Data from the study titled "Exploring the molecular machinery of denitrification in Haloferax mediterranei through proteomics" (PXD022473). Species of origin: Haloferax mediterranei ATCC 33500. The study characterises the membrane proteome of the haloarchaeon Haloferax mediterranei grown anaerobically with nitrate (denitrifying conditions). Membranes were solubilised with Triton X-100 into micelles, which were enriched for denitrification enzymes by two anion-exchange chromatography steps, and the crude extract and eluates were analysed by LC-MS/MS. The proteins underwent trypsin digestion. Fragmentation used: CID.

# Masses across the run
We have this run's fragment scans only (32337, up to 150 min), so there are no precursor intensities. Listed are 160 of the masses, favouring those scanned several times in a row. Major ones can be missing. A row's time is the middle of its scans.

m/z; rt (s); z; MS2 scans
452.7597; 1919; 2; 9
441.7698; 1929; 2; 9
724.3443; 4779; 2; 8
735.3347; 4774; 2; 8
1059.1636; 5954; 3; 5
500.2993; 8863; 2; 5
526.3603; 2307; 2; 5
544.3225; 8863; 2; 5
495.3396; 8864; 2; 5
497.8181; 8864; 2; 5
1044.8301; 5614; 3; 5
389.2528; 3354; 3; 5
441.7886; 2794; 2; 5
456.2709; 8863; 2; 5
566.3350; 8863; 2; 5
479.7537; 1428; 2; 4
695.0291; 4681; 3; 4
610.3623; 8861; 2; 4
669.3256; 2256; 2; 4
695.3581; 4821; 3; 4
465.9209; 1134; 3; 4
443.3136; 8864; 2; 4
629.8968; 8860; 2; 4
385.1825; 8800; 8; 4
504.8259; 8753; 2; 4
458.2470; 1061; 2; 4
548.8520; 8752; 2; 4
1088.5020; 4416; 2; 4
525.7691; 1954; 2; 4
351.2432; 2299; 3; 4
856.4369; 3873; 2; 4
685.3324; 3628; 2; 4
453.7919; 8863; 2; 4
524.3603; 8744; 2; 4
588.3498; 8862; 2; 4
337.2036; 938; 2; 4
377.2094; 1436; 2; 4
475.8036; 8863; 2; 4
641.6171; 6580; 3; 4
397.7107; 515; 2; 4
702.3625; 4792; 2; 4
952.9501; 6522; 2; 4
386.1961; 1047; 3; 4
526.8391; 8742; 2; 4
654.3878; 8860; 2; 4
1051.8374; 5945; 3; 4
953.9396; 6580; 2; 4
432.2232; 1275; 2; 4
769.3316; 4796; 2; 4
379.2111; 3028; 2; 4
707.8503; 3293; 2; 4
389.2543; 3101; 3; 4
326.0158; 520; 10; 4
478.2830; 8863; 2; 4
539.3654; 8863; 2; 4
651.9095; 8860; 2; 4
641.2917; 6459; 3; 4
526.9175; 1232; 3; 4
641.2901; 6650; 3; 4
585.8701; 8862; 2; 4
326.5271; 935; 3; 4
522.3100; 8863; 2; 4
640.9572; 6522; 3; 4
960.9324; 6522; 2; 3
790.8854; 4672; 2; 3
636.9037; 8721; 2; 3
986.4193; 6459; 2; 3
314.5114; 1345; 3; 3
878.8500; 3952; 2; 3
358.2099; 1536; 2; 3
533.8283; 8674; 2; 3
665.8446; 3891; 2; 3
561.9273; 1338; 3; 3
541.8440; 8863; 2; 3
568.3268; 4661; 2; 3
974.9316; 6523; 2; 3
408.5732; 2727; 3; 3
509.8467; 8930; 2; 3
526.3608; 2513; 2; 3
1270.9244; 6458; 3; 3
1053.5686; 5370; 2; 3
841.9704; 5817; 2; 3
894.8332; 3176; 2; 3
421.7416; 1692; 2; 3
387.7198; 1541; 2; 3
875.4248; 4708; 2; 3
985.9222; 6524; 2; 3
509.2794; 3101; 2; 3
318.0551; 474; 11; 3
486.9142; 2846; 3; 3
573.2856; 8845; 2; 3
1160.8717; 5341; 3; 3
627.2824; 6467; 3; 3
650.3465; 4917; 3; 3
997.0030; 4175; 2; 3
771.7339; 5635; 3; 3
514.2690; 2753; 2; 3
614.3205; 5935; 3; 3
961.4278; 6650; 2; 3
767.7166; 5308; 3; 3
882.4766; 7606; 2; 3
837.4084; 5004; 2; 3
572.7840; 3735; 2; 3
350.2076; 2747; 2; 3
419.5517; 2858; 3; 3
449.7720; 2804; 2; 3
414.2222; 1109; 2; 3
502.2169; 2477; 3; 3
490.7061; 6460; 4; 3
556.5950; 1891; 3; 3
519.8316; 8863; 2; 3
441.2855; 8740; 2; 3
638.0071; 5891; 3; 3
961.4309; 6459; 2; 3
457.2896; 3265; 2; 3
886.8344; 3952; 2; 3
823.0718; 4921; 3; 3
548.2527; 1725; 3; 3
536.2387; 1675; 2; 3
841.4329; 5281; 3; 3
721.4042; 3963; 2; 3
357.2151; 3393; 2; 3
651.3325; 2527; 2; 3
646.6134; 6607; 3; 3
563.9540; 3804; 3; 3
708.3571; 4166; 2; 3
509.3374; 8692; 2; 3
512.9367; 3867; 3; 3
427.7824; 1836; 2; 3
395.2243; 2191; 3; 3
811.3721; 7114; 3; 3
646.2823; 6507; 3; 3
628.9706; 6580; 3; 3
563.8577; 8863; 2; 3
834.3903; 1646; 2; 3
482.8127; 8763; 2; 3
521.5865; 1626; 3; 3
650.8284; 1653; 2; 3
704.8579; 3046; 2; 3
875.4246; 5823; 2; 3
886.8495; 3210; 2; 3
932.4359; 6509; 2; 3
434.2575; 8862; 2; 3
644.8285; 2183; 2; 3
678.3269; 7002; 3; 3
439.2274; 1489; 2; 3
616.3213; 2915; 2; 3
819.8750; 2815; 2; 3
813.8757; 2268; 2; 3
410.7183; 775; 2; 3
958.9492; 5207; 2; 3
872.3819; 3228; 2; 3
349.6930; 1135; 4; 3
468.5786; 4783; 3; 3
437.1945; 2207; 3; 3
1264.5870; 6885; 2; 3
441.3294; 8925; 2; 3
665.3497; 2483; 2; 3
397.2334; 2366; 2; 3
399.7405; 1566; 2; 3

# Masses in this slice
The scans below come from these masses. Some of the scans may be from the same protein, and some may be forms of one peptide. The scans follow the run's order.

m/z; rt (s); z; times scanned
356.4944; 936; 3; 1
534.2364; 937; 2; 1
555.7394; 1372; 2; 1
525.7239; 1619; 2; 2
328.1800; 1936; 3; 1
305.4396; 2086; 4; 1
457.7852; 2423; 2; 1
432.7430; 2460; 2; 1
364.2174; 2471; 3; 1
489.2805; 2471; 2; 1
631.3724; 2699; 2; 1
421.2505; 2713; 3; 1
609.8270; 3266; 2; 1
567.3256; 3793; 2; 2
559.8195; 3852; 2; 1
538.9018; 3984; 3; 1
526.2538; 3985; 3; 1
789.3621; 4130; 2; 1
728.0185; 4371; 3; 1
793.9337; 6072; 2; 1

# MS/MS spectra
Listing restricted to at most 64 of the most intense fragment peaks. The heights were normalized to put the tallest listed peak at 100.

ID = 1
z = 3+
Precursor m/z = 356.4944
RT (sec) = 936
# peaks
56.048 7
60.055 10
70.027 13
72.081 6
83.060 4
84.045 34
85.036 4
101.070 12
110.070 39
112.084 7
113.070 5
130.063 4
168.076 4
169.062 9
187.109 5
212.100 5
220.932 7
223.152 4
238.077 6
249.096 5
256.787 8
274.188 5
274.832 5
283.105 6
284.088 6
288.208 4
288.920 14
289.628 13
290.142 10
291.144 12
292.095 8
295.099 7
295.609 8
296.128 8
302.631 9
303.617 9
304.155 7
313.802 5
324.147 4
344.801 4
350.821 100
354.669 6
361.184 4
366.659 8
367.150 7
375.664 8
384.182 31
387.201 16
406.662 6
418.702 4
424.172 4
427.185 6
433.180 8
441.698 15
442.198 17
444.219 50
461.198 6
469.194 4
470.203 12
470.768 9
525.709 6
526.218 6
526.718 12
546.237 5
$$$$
Fragment ions: 84.05: Q-17 immonium; 101.07: a1; 110.07: H immonium; 168.08: b2-18; 169.06: b2-17; 283.11: b3-18; 284.09: b3-17; 290.14: y2; 291.14: y5^2+; 324.15: internal-WH; 350.82: precursor-17^3+; 375.66: y6-17^2+; 384.18: y6^2+; 387.20: y3; 433.18: y7-17^2+; 441.70: y7^2+; 442.20: y7^2+ isotope; 444.22: y4; 461.20: y8-18^2+; 470.20: y8^2+
Candidates:
1. QGDWHGPDR, high
Source protein: Uncharacterized protein (HFX_0661, I3R2C5)

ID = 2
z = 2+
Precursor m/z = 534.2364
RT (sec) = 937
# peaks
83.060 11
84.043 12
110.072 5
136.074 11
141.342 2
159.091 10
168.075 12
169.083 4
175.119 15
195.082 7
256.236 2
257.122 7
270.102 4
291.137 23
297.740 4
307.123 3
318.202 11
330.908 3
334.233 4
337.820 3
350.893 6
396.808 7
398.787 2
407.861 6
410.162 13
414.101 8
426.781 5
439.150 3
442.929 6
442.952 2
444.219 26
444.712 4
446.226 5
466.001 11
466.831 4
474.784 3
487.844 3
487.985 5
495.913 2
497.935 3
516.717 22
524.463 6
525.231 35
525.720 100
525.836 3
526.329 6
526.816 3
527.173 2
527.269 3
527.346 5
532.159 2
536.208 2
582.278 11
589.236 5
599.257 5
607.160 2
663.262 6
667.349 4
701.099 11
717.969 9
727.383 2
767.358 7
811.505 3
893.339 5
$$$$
Fragment ions: 84.04: Q-17 immonium; 110.07: H immonium; 159.09: W immonium; 168.08: b2-18; 175.12: y1; 444.22: y4; 525.23: precursor-18^2+; 525.72: precursor-17^2+; 663.26: b6-18; 767.36: y6; 893.34: b8
Candidates:
1. QGDWHGPDR, fairly high
Source protein: Uncharacterized protein (HFX_0661, I3R2C5)

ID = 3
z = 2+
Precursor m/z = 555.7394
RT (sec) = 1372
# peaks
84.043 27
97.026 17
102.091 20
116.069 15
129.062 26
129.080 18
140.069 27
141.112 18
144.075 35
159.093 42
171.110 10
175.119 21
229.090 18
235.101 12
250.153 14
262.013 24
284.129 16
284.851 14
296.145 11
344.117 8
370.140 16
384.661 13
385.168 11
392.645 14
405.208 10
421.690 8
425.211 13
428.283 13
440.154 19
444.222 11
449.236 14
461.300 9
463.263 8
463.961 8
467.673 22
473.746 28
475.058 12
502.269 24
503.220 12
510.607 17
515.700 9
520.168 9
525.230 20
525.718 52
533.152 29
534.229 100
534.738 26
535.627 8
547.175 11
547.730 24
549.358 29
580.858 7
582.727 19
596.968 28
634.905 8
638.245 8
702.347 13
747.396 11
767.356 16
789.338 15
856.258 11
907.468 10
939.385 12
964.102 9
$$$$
Fragment ions: 84.04: Q-17 immonium; 144.08: a1; 159.09: W immonium; 175.12: y1; 229.09: b2; 344.12: b3; 444.22: y4; 767.36: y6
Candidates:
1. [+43.0058]-QGDWHGPDR, very low
Source protein: Uncharacterized protein (HFX_0661, I3R2C5), if the peptide is right

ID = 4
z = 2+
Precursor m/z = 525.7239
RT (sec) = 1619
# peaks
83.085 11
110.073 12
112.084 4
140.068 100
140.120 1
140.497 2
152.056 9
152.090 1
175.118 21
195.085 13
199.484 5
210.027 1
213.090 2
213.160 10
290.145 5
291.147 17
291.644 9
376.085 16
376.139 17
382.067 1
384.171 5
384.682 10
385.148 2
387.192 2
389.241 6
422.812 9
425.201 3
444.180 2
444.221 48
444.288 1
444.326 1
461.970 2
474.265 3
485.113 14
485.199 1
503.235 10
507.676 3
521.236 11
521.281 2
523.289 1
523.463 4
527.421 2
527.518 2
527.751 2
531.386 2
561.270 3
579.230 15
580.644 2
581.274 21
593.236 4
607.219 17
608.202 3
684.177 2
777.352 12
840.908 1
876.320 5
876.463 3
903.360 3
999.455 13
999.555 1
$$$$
Compared with scan 2, this peptide measures about 17.03 Da lighter. Shared peaks include that scan's y1 and y4. Moved by the same mass: scan 2's b8 to 876.32.
Fragment ions: 110.07: H immonium; 175.12: y1; 290.15: y2; 291.15: y5^2+; 387.19: y3; 444.22: y4; 579.23: a5; 581.27: y5; 607.22: b5; 876.32: b8
Candidates:
1. [-17.0265]-QGDWHGPDR, high
Source protein: Uncharacterized protein (HFX_0661, I3R2C5)

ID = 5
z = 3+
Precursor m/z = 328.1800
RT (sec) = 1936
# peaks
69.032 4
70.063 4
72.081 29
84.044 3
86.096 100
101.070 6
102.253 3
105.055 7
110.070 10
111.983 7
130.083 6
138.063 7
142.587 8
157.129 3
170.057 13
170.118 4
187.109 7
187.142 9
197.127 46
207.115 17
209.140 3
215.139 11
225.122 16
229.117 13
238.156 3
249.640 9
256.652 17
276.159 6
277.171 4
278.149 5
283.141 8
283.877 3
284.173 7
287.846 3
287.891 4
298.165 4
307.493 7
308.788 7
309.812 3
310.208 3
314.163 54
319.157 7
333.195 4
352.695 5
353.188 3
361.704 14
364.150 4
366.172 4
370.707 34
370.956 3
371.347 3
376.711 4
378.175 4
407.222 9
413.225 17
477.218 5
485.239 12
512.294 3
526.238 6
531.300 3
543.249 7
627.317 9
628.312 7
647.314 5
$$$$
Fragment ions: 72.08: V immonium; 84.04: E-18 immonium; 86.10: L/I immonium; 110.07: H immonium; 207.12: y3^2+; 215.14: a2; 225.12: b2-18; 229.12: internal-LD; 256.65: y4^2+; 314.16: y5^2+; 361.70: y6-18^2+; 370.71: y6^2+; 413.23: y3; 512.29: y4; 627.32: y5
Candidates:
1. EILDVHTR, fairly high
Source protein: AAA-type ATPase (Transitional ATPase-like protein) (C439_03463, M0J7M5)

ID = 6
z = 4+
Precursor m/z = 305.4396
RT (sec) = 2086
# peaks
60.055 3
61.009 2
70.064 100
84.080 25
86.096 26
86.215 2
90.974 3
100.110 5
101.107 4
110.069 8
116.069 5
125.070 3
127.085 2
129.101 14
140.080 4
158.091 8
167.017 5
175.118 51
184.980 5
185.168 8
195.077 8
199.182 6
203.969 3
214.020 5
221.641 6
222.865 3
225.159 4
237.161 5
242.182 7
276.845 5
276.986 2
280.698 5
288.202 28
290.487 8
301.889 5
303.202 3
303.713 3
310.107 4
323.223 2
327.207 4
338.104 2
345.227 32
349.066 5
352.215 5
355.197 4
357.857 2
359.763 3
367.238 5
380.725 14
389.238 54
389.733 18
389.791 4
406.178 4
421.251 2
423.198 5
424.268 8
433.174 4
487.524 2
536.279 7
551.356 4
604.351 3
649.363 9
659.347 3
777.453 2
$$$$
Fragment ions: 70.06: P immonium; 84.08: K-17 immonium; 86.10: L/I immonium; 101.11: a1; 110.07: H immonium; 158.09: y1-17; 175.12: y1; 221.64: y4^2+; 225.16: b2-17; 242.18: b2; 288.20: y2; 345.23: y3; 380.73: b7-17^2+; 389.24: b7^2+; 421.25: internal-IIHG; 423.20: internal-IHGD; 424.27: y4-18; 777.45: b7
Candidates:
1. KLIIHGDPGIR, high
Source protein: Uncharacterized protein (HFX_0661, I3R2C5)

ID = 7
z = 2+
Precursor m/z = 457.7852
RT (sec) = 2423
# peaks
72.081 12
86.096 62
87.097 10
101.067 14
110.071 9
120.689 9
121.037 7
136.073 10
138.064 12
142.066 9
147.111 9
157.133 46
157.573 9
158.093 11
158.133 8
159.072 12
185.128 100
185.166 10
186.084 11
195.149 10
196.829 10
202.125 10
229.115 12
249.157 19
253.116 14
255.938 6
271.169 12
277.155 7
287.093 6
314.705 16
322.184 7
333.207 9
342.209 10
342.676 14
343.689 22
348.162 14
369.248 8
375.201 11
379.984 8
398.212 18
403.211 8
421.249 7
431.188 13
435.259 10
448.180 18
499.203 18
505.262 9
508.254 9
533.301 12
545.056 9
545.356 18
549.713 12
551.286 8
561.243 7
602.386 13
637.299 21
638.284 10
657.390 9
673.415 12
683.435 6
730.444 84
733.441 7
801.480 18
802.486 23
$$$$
Fragment ions: 72.08: V immonium; 86.10: L/I immonium; 147.11: y1; 157.13: a2; 185.13: b2; 186.08: internal-GAG; 333.21: y3; 369.25: internal-GLVV; 545.36: y5; 602.39: y6; 673.42: y7; 730.44: y8; 801.48: y9
Candidates:
1. LAGAGLVVSK, high
Source protein: AAA-type ATPase (Transitional ATPase-like protein) (C439_03463, M0J7M5)

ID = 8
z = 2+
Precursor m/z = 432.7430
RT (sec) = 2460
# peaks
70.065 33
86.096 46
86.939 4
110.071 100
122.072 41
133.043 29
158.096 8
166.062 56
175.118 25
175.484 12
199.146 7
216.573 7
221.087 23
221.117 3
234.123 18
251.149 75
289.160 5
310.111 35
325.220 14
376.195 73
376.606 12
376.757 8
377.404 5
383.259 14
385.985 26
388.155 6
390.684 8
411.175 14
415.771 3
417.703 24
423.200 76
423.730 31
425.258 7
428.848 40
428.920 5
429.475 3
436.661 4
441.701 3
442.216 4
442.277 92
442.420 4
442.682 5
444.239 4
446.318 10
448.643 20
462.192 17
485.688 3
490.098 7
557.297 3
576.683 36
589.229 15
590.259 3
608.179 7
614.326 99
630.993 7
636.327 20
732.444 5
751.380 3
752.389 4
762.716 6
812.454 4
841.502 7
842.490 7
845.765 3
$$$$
Fragment ions: 70.07: P immonium; 86.10: L/I immonium; 110.07: H immonium; 175.12: y1; 251.15: b2; 310.11: internal-HGD; 376.20: y7^2+; 423.20: b4; 423.73: precursor-18^2+; 425.26: y4-17; 442.28: y4; 557.30: y5; 614.33: y6; 751.38: y7
Candidates:
1. IHGDPGIR, fairly high
Source protein: Uncharacterized protein (HFX_0661, I3R2C5)

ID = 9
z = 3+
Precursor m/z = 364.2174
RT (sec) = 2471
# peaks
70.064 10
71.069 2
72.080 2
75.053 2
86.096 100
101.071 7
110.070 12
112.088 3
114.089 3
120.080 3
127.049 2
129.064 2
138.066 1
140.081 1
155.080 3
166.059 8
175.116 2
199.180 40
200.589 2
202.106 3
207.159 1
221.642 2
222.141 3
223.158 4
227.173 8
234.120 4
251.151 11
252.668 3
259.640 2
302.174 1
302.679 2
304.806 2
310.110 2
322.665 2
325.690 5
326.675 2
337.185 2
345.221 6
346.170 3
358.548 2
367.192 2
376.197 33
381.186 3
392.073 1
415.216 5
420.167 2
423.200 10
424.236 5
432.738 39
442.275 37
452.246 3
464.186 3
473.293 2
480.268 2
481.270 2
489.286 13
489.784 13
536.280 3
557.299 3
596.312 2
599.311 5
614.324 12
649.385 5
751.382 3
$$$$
Against scan 6, this peptide measures about 128.10 Da lighter. Shared peaks include scan 6's y1, y3 and y4^2+.
Fragment ions: 70.06: P immonium; 86.10: L/I immonium; 110.07: H immonium; 112.09: R-17 immonium; 155.08: internal-PG; 175.12: y1; 199.18: a2; 221.64: y4^2+; 227.17: b2; 251.15: internal-IH; 345.22: y3; 358.55: precursor-17^3+; 367.19: y7-18^2+; 376.20: y7^2+; 423.20: internal-IHGD; 432.74: y8^2+; 442.28: y4; 480.27: y9-18^2+; 489.29: y9^2+; 489.78: y9^2+ isotope; 557.30: y5; 596.31: y6-18; 614.32: y6; 751.38: y7
Candidates:
1. LIIHGDPGIR, high
Source protein: Uncharacterized protein (HFX_0661, I3R2C5)

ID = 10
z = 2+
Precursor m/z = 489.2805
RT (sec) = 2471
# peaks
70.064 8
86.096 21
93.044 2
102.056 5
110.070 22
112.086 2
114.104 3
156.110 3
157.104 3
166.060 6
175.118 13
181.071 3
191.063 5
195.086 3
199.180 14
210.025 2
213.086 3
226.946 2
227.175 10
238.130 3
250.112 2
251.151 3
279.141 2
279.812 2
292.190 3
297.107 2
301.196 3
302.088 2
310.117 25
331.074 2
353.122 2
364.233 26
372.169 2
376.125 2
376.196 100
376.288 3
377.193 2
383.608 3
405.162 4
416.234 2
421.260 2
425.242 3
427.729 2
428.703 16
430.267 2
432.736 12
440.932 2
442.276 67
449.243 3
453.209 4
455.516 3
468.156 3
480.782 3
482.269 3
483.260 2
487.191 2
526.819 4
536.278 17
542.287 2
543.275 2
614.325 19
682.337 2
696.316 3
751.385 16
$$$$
Compared with scan 8, this peptide measures about 113.08 Da heavier. The peaks in common include scan 8's y1, y4, y6, y7 and y7^2+. Moved by the same mass: scan 8's b2 to 364.23 (b3 here), b4 to 536.28 (b5 here).
Fragment ions: 70.06: P immonium; 86.10: L/I immonium; 110.07: H immonium; 112.09: R-17 immonium; 175.12: y1; 195.09: internal-HG; 199.18: a2; 213.09: internal-DP; 227.18: b2; 251.15: internal-IH; 364.23: b3; 376.20: y7^2+; 421.26: b4; 432.74: y8^2+; 442.28: y4; 536.28: b5; 614.33: y6; 751.39: y7
Candidates:
1. IIHGDPGIR, high
Source protein: Uncharacterized protein (HFX_0661, I3R2C5)

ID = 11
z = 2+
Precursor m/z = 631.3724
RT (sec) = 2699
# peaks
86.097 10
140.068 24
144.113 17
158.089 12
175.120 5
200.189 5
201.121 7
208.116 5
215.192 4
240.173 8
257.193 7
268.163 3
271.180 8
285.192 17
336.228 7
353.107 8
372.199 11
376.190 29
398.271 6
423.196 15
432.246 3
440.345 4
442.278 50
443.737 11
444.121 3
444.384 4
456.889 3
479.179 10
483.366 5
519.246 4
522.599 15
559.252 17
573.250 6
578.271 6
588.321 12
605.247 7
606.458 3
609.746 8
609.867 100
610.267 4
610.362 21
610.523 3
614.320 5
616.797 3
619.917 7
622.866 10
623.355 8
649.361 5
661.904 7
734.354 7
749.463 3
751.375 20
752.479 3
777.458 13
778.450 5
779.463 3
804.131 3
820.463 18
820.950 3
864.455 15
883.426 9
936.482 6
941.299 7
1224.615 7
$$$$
Relative to scan 6, this peptide measures about 43.00 Da heavier. Recurring here: scan 6's y1. Shifted by that mass: that scan's b2 to 285.19, b7 to 820.46.
Fragment ions: 86.10: L/I immonium; 144.11: a1; 158.09: y1-17; 175.12: y1; 257.19: a2; 268.16: b2-17; 271.18: y2-17; 285.19: b2; 376.19: y7^2+; 398.27: b3; 423.20: internal-IHGD; 442.28: y4; 614.32: y6; 622.87: precursor-17^2+; 734.35: y7-17; 751.38: y7; 820.46: b7; 864.46: y8
Candidates:
1. K[+43.0058]LIIHGDPGIR, fairly high
Source protein: Uncharacterized protein (HFX_0661, I3R2C5)

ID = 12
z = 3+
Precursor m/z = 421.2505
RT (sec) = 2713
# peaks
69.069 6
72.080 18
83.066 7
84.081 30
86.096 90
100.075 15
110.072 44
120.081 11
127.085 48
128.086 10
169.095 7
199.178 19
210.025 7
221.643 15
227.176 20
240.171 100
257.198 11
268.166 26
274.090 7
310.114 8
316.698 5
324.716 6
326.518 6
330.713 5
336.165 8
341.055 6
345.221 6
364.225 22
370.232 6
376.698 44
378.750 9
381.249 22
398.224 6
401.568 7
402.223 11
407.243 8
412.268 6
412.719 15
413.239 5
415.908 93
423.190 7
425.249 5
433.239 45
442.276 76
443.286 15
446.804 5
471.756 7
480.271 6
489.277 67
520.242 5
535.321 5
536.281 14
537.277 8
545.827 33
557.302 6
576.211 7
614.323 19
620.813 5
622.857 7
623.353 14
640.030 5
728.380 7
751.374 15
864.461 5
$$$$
Same neutral mass as scan 11, in a different charge state and at about the same time. Recurring here: that scan's y4, y6, y7 and y8.
Fragment ions: 86.10: L/I immonium; 110.07: H immonium; 221.64: y4^2+; 257.20: a2; 268.17: b2-17; 310.11: internal-HGD; 324.72: b5^2+; 345.22: y3; 381.25: b3-17; 402.22: b7-17^2+; 425.25: y4-17; 442.28: y4; 480.27: y9-18^2+; 489.28: y9^2+; 535.32: b10-18^2+; 545.83: y10^2+; 557.30: y5; 614.32: y6; 751.37: y7; 864.46: y8
Candidates:
1. K[+43.0058]LIIHGDPGIR, medium
2. [+43.0058]-KLIIHGDPGIR, very low
Source protein: Uncharacterized protein (HFX_0661, I3R2C5)

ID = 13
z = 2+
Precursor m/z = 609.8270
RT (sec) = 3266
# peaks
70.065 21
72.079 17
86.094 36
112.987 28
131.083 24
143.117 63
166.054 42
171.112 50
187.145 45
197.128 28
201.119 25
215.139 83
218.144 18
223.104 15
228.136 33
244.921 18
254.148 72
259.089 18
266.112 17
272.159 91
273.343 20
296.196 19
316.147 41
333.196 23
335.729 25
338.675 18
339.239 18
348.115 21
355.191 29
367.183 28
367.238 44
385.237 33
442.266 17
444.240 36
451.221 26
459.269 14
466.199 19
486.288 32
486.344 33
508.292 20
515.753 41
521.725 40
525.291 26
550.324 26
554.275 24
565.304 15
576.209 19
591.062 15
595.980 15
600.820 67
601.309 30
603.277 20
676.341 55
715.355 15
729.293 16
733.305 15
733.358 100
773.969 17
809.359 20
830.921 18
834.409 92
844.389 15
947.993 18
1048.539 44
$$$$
Fragment ions: 70.07: P immonium; 72.08: V immonium; 86.09: L/I immonium; 143.12: a2; 171.11: b2; 187.15: internal-TL-28; 197.13: internal-TL-18; 215.14: internal-TL; 254.15: b3-18; 272.16: b3; 338.68: y6^2+; 367.18: y7^2+; 367.24: b4-18; 385.24: b4; 451.22: y3; 486.29: b5; 525.29: b6-18; 565.30: y11-18^2+; 600.82: precursor-18^2+; 601.31: precursor-17^2+; 676.34: y6; 715.36: y7-18; 733.36: y7; 834.41: y8; 1048.54: y10
Candidates:
1. AVTLTGPGAFER, high
Source protein: AAA-type ATPase (Transitional ATPase-like protein) (C439_03463, M0J7M5)

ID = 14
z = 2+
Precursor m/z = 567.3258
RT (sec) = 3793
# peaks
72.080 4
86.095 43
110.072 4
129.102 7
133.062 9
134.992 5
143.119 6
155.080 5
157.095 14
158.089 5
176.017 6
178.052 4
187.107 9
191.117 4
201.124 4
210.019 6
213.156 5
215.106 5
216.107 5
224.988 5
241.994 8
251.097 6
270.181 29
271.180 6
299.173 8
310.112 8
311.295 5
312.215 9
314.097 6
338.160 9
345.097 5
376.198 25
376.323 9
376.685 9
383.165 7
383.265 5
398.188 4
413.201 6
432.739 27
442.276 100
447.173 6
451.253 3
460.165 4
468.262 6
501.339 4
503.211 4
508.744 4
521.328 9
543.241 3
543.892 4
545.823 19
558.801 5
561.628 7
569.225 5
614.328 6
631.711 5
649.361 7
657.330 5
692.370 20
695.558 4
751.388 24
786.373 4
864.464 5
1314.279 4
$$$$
Compared with scan 9, this peptide measures about 43.01 Da heavier. Shared peaks include scan 9's y4, y6, y7, y7^2+ and y8^2+. Moved by the same mass: scan 9's b2 to 270.18.
Fragment ions: 86.10: L/I immonium; 110.07: H immonium; 129.10: a1; 155.08: internal-PG; 157.10: b1; 270.18: b2; 271.18: y2-17; 310.11: internal-HGD; 376.20: y7^2+; 383.27: b3; 432.74: y8^2+; 442.28: y4; 558.80: precursor-17^2+; 614.33: y6; 692.37: b6; 751.39: y7; 864.46: y8
Candidates:
1. [+43.0058]-LIIHGDPGIR, fairly high
Source protein: Uncharacterized protein (HFX_0661, I3R2C5)

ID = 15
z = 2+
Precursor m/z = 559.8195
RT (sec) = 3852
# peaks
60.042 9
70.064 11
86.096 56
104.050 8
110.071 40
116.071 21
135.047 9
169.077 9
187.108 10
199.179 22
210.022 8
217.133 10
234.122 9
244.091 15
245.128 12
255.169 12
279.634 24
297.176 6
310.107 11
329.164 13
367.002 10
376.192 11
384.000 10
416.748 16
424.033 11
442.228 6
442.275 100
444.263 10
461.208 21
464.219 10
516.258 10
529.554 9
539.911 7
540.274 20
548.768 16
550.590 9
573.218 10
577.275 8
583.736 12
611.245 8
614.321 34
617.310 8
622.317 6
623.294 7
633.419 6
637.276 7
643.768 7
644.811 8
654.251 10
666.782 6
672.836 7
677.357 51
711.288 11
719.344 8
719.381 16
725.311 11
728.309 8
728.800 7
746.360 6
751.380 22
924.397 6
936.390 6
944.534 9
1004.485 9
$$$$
Compared with scan 9, the neutral mass is about 27.99 Da heavier. Shared peaks include scan 9's y4, y6, y7 and y7^2+. Shifted by that mass: that scan's b2 to 255.17.
Fragment ions: 70.06: P immonium; 86.10: L/I immonium; 110.07: H immonium; 255.17: b2; 376.19: y7^2+; 442.28: y4; 540.27: y5-17; 614.32: y6; 677.36: b6; 751.38: y7
Candidates:
1. [+27.9949]-LIIHGDPGIR, medium
Source protein: Uncharacterized protein (HFX_0661, I3R2C5), if the peptide is right

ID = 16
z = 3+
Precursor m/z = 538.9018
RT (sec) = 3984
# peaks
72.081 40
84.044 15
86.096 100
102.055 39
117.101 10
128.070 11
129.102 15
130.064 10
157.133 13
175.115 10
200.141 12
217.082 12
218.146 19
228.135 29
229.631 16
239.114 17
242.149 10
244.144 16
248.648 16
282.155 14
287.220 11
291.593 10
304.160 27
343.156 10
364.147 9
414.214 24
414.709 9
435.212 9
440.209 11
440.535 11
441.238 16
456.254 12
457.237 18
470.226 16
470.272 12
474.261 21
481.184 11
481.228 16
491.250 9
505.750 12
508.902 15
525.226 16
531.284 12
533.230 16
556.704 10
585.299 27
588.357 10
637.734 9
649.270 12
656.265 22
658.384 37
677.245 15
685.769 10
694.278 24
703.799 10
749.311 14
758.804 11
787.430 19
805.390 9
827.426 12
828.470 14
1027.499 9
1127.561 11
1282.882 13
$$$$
Fragment ions: -
Candidates: no confident match

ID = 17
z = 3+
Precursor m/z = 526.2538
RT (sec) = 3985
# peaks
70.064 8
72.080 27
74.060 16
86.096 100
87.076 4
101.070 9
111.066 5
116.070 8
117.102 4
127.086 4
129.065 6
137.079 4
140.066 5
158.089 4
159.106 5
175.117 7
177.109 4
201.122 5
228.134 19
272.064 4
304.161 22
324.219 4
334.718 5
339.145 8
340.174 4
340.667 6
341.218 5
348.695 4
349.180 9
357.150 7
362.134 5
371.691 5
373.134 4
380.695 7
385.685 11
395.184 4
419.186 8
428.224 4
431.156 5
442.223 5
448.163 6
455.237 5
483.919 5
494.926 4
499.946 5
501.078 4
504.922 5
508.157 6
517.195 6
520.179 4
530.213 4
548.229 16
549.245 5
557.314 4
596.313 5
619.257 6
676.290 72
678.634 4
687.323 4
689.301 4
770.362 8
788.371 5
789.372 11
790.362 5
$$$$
Fragment ions: 72.08: V immonium; 74.06: T immonium; 86.10: L/I immonium; 101.07: Q immonium; 129.07: internal-GA; 158.09: y1-17; 175.12: y1; 228.13: b2; 304.16: y2; 341.22: b3; 373.13: internal-GAED; 395.18: y7^2+; 419.19: y3; 428.22: internal-QLW; 448.16: internal-WC[+57.0215]T; 530.21: y4-18; 548.23: y4; 619.26: y5; 676.29: y6; 687.32: b5; 770.36: b6-18; 788.37: b6; 789.37: y7
Candidates:
1. VQLWC[+57.0215]TIGAEDER, high
Source protein: Uncharacterized protein (HFX_0661, I3R2C5)

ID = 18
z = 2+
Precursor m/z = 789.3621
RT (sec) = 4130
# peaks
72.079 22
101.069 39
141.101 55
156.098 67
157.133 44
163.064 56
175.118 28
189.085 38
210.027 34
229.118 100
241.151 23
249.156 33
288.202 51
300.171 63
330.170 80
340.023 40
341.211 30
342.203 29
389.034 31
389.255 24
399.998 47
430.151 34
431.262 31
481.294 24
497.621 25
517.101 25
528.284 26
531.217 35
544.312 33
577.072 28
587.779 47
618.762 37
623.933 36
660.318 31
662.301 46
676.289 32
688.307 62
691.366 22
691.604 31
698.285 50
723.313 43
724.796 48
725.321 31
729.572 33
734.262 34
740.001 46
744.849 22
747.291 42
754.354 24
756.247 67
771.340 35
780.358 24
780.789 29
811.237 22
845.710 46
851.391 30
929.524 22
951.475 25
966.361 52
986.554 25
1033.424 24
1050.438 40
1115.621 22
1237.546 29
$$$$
Relative to scan 17, this peptide measures about 0.97 Da heavier. Recurring here: that scan's y1 and y6. Shifted by that mass: scan 17's b5 to 688.31.
Fragment ions: 72.08: V immonium; 175.12: y1; 229.12: b2; 342.20: b3; 528.28: b4; 618.76: y10^2+; 660.32: a5; 676.29: y6; 688.31: b5; 771.34: b6-18; 780.36: precursor-18^2+; 1033.42: y9-17; 1050.44: y9
Candidates:
1. VQ[+0.9840]LWC[+57.0215]TIGAEDER, fairly high
Source protein: Uncharacterized protein (HFX_0661, I3R2C5)

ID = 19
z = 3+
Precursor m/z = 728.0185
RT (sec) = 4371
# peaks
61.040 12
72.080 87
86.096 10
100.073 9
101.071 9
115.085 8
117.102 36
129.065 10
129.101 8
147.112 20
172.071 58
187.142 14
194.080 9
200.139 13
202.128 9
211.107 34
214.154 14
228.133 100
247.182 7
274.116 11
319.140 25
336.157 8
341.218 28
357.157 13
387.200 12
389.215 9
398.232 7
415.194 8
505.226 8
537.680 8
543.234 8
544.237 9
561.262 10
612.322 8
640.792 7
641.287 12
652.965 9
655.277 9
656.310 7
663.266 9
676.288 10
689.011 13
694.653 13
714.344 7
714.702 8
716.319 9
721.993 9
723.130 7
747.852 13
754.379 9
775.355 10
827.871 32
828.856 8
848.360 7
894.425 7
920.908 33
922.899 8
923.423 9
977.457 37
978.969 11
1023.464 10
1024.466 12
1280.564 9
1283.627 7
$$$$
Fragment ions: 72.08: V immonium; 86.10: L/I immonium; 101.07: Q immonium; 129.07: internal-GA; 129.10: y1-18; 147.11: y1; 200.14: a2; 211.11: b2-17; 228.13: b2; 341.22: b3; 415.19: internal-ERE; 640.79: y11^2+; 694.65: y17^3+; 721.99: precursor-17^3+; 747.85: y13^2+; 827.87: y14^2+; 920.91: y15^2+; 977.46: y16^2+; 1023.46: y8; 1024.47: y8 isotope; 1280.56: y11
Candidates:
1. VQLWC[+57.0215]TIGAEDEREAFEK with an M+1 precursor, fairly high
Source protein: Uncharacterized protein (HFX_0661, I3R2C5)

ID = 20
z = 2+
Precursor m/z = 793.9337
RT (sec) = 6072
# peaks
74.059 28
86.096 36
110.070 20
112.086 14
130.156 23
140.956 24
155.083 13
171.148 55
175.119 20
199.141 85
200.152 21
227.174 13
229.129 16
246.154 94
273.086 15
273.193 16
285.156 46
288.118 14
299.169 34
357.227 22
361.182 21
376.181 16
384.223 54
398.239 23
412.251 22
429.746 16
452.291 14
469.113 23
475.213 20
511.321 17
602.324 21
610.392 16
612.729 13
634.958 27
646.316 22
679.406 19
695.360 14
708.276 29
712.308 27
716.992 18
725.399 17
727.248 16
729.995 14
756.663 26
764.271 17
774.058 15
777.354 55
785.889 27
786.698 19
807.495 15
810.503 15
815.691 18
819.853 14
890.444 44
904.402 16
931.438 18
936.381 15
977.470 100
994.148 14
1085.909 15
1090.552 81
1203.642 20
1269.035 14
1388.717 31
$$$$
Fragment ions: 86.10: L/I immonium; 112.09: R-17 immonium; 171.15: a2; 175.12: y1; 199.14: b2; 227.17: internal-LL; 229.13: y2-17; 246.15: y2; 285.16: internal-VGQ; 299.17: internal-GQL; 361.18: y3; 384.22: b4; 398.24: internal-VGQL; 412.25: internal-GQLL; 602.32: y11^2+; 610.39: b6; 646.32: y6; 679.41: b7-18; 777.35: y7; 810.50: b8; 890.44: y8; 977.47: y9; 1090.55: y10; 1203.64: y11; 1388.72: y13
Candidates:
1. VVGQLLSLMDGLDAR, high
Source protein: AAA-type ATPase (Transitional ATPase-like protein) (C439_03463, M0J7M5)

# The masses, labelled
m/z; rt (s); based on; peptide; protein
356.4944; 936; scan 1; QGDWHGPDR; Uncharacterized protein (I3R2C5)
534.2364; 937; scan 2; QGDWHGPDR; Uncharacterized protein (I3R2C5)
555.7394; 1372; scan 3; [+43.0058]-QGDWHGPDR (only a guess); Uncharacterized protein (I3R2C5), if the peptide is right
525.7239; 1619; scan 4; [-17.0265]-QGDWHGPDR; Uncharacterized protein (I3R2C5)
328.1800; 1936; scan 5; EILDVHTR; AAA-type ATPase (Transitional ATPase-like protein) (M0J7M5)
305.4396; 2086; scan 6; KLIIHGDPGIR; Uncharacterized protein (I3R2C5)
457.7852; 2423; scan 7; LAGAGLVVSK; AAA-type ATPase (Transitional ATPase-like protein) (M0J7M5)
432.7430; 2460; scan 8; IHGDPGIR; Uncharacterized protein (I3R2C5)
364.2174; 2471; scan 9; LIIHGDPGIR; Uncharacterized protein (I3R2C5)
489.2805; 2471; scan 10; IIHGDPGIR; Uncharacterized protein (I3R2C5)
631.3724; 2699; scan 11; K[+43.0058]LIIHGDPGIR; Uncharacterized protein (I3R2C5)
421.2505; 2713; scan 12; K[+43.0058]LIIHGDPGIR (site uncertain); Uncharacterized protein (I3R2C5)
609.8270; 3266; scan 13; AVTLTGPGAFER; AAA-type ATPase (Transitional ATPase-like protein) (M0J7M5)
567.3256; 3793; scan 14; [+43.0058]-LIIHGDPGIR; Uncharacterized protein (I3R2C5)
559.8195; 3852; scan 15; [+27.9949]-LIIHGDPGIR (uncertain); Uncharacterized protein (I3R2C5), if the peptide is right
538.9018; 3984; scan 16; unassigned; -
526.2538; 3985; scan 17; VQLWC[+57.0215]TIGAEDER; Uncharacterized protein (I3R2C5)
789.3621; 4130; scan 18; VQ[+0.9840]LWC[+57.0215]TIGAEDER; Uncharacterized protein (I3R2C5)
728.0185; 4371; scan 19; VQLWC[+57.0215]TIGAEDEREAFEK with an M+1 precursor; Uncharacterized protein (I3R2C5)
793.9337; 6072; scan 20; VVGQLLSLMDGLDAR; AAA-type ATPase (Transitional ATPase-like protein) (M0J7M5)

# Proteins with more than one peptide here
- Scans 1, 2, 4, 6, 8, 9, 10, 11, 12, 14, 17, 18 and 19: 7 peptides of Uncharacterized protein (HFX_0661, I3R2C5). These scans cover residues 3-13 and 33-59 of its 87 residues. Scans 3 and 15 may belong here too.
- Scans 5, 7, 13 and 20: 4 peptides of AAA-type ATPase (Transitional ATPase-like protein) (C439_03463, M0J7M5). These scans cover residues 106-117, 149-158, 332-346 and 387-394 of its 737 residues.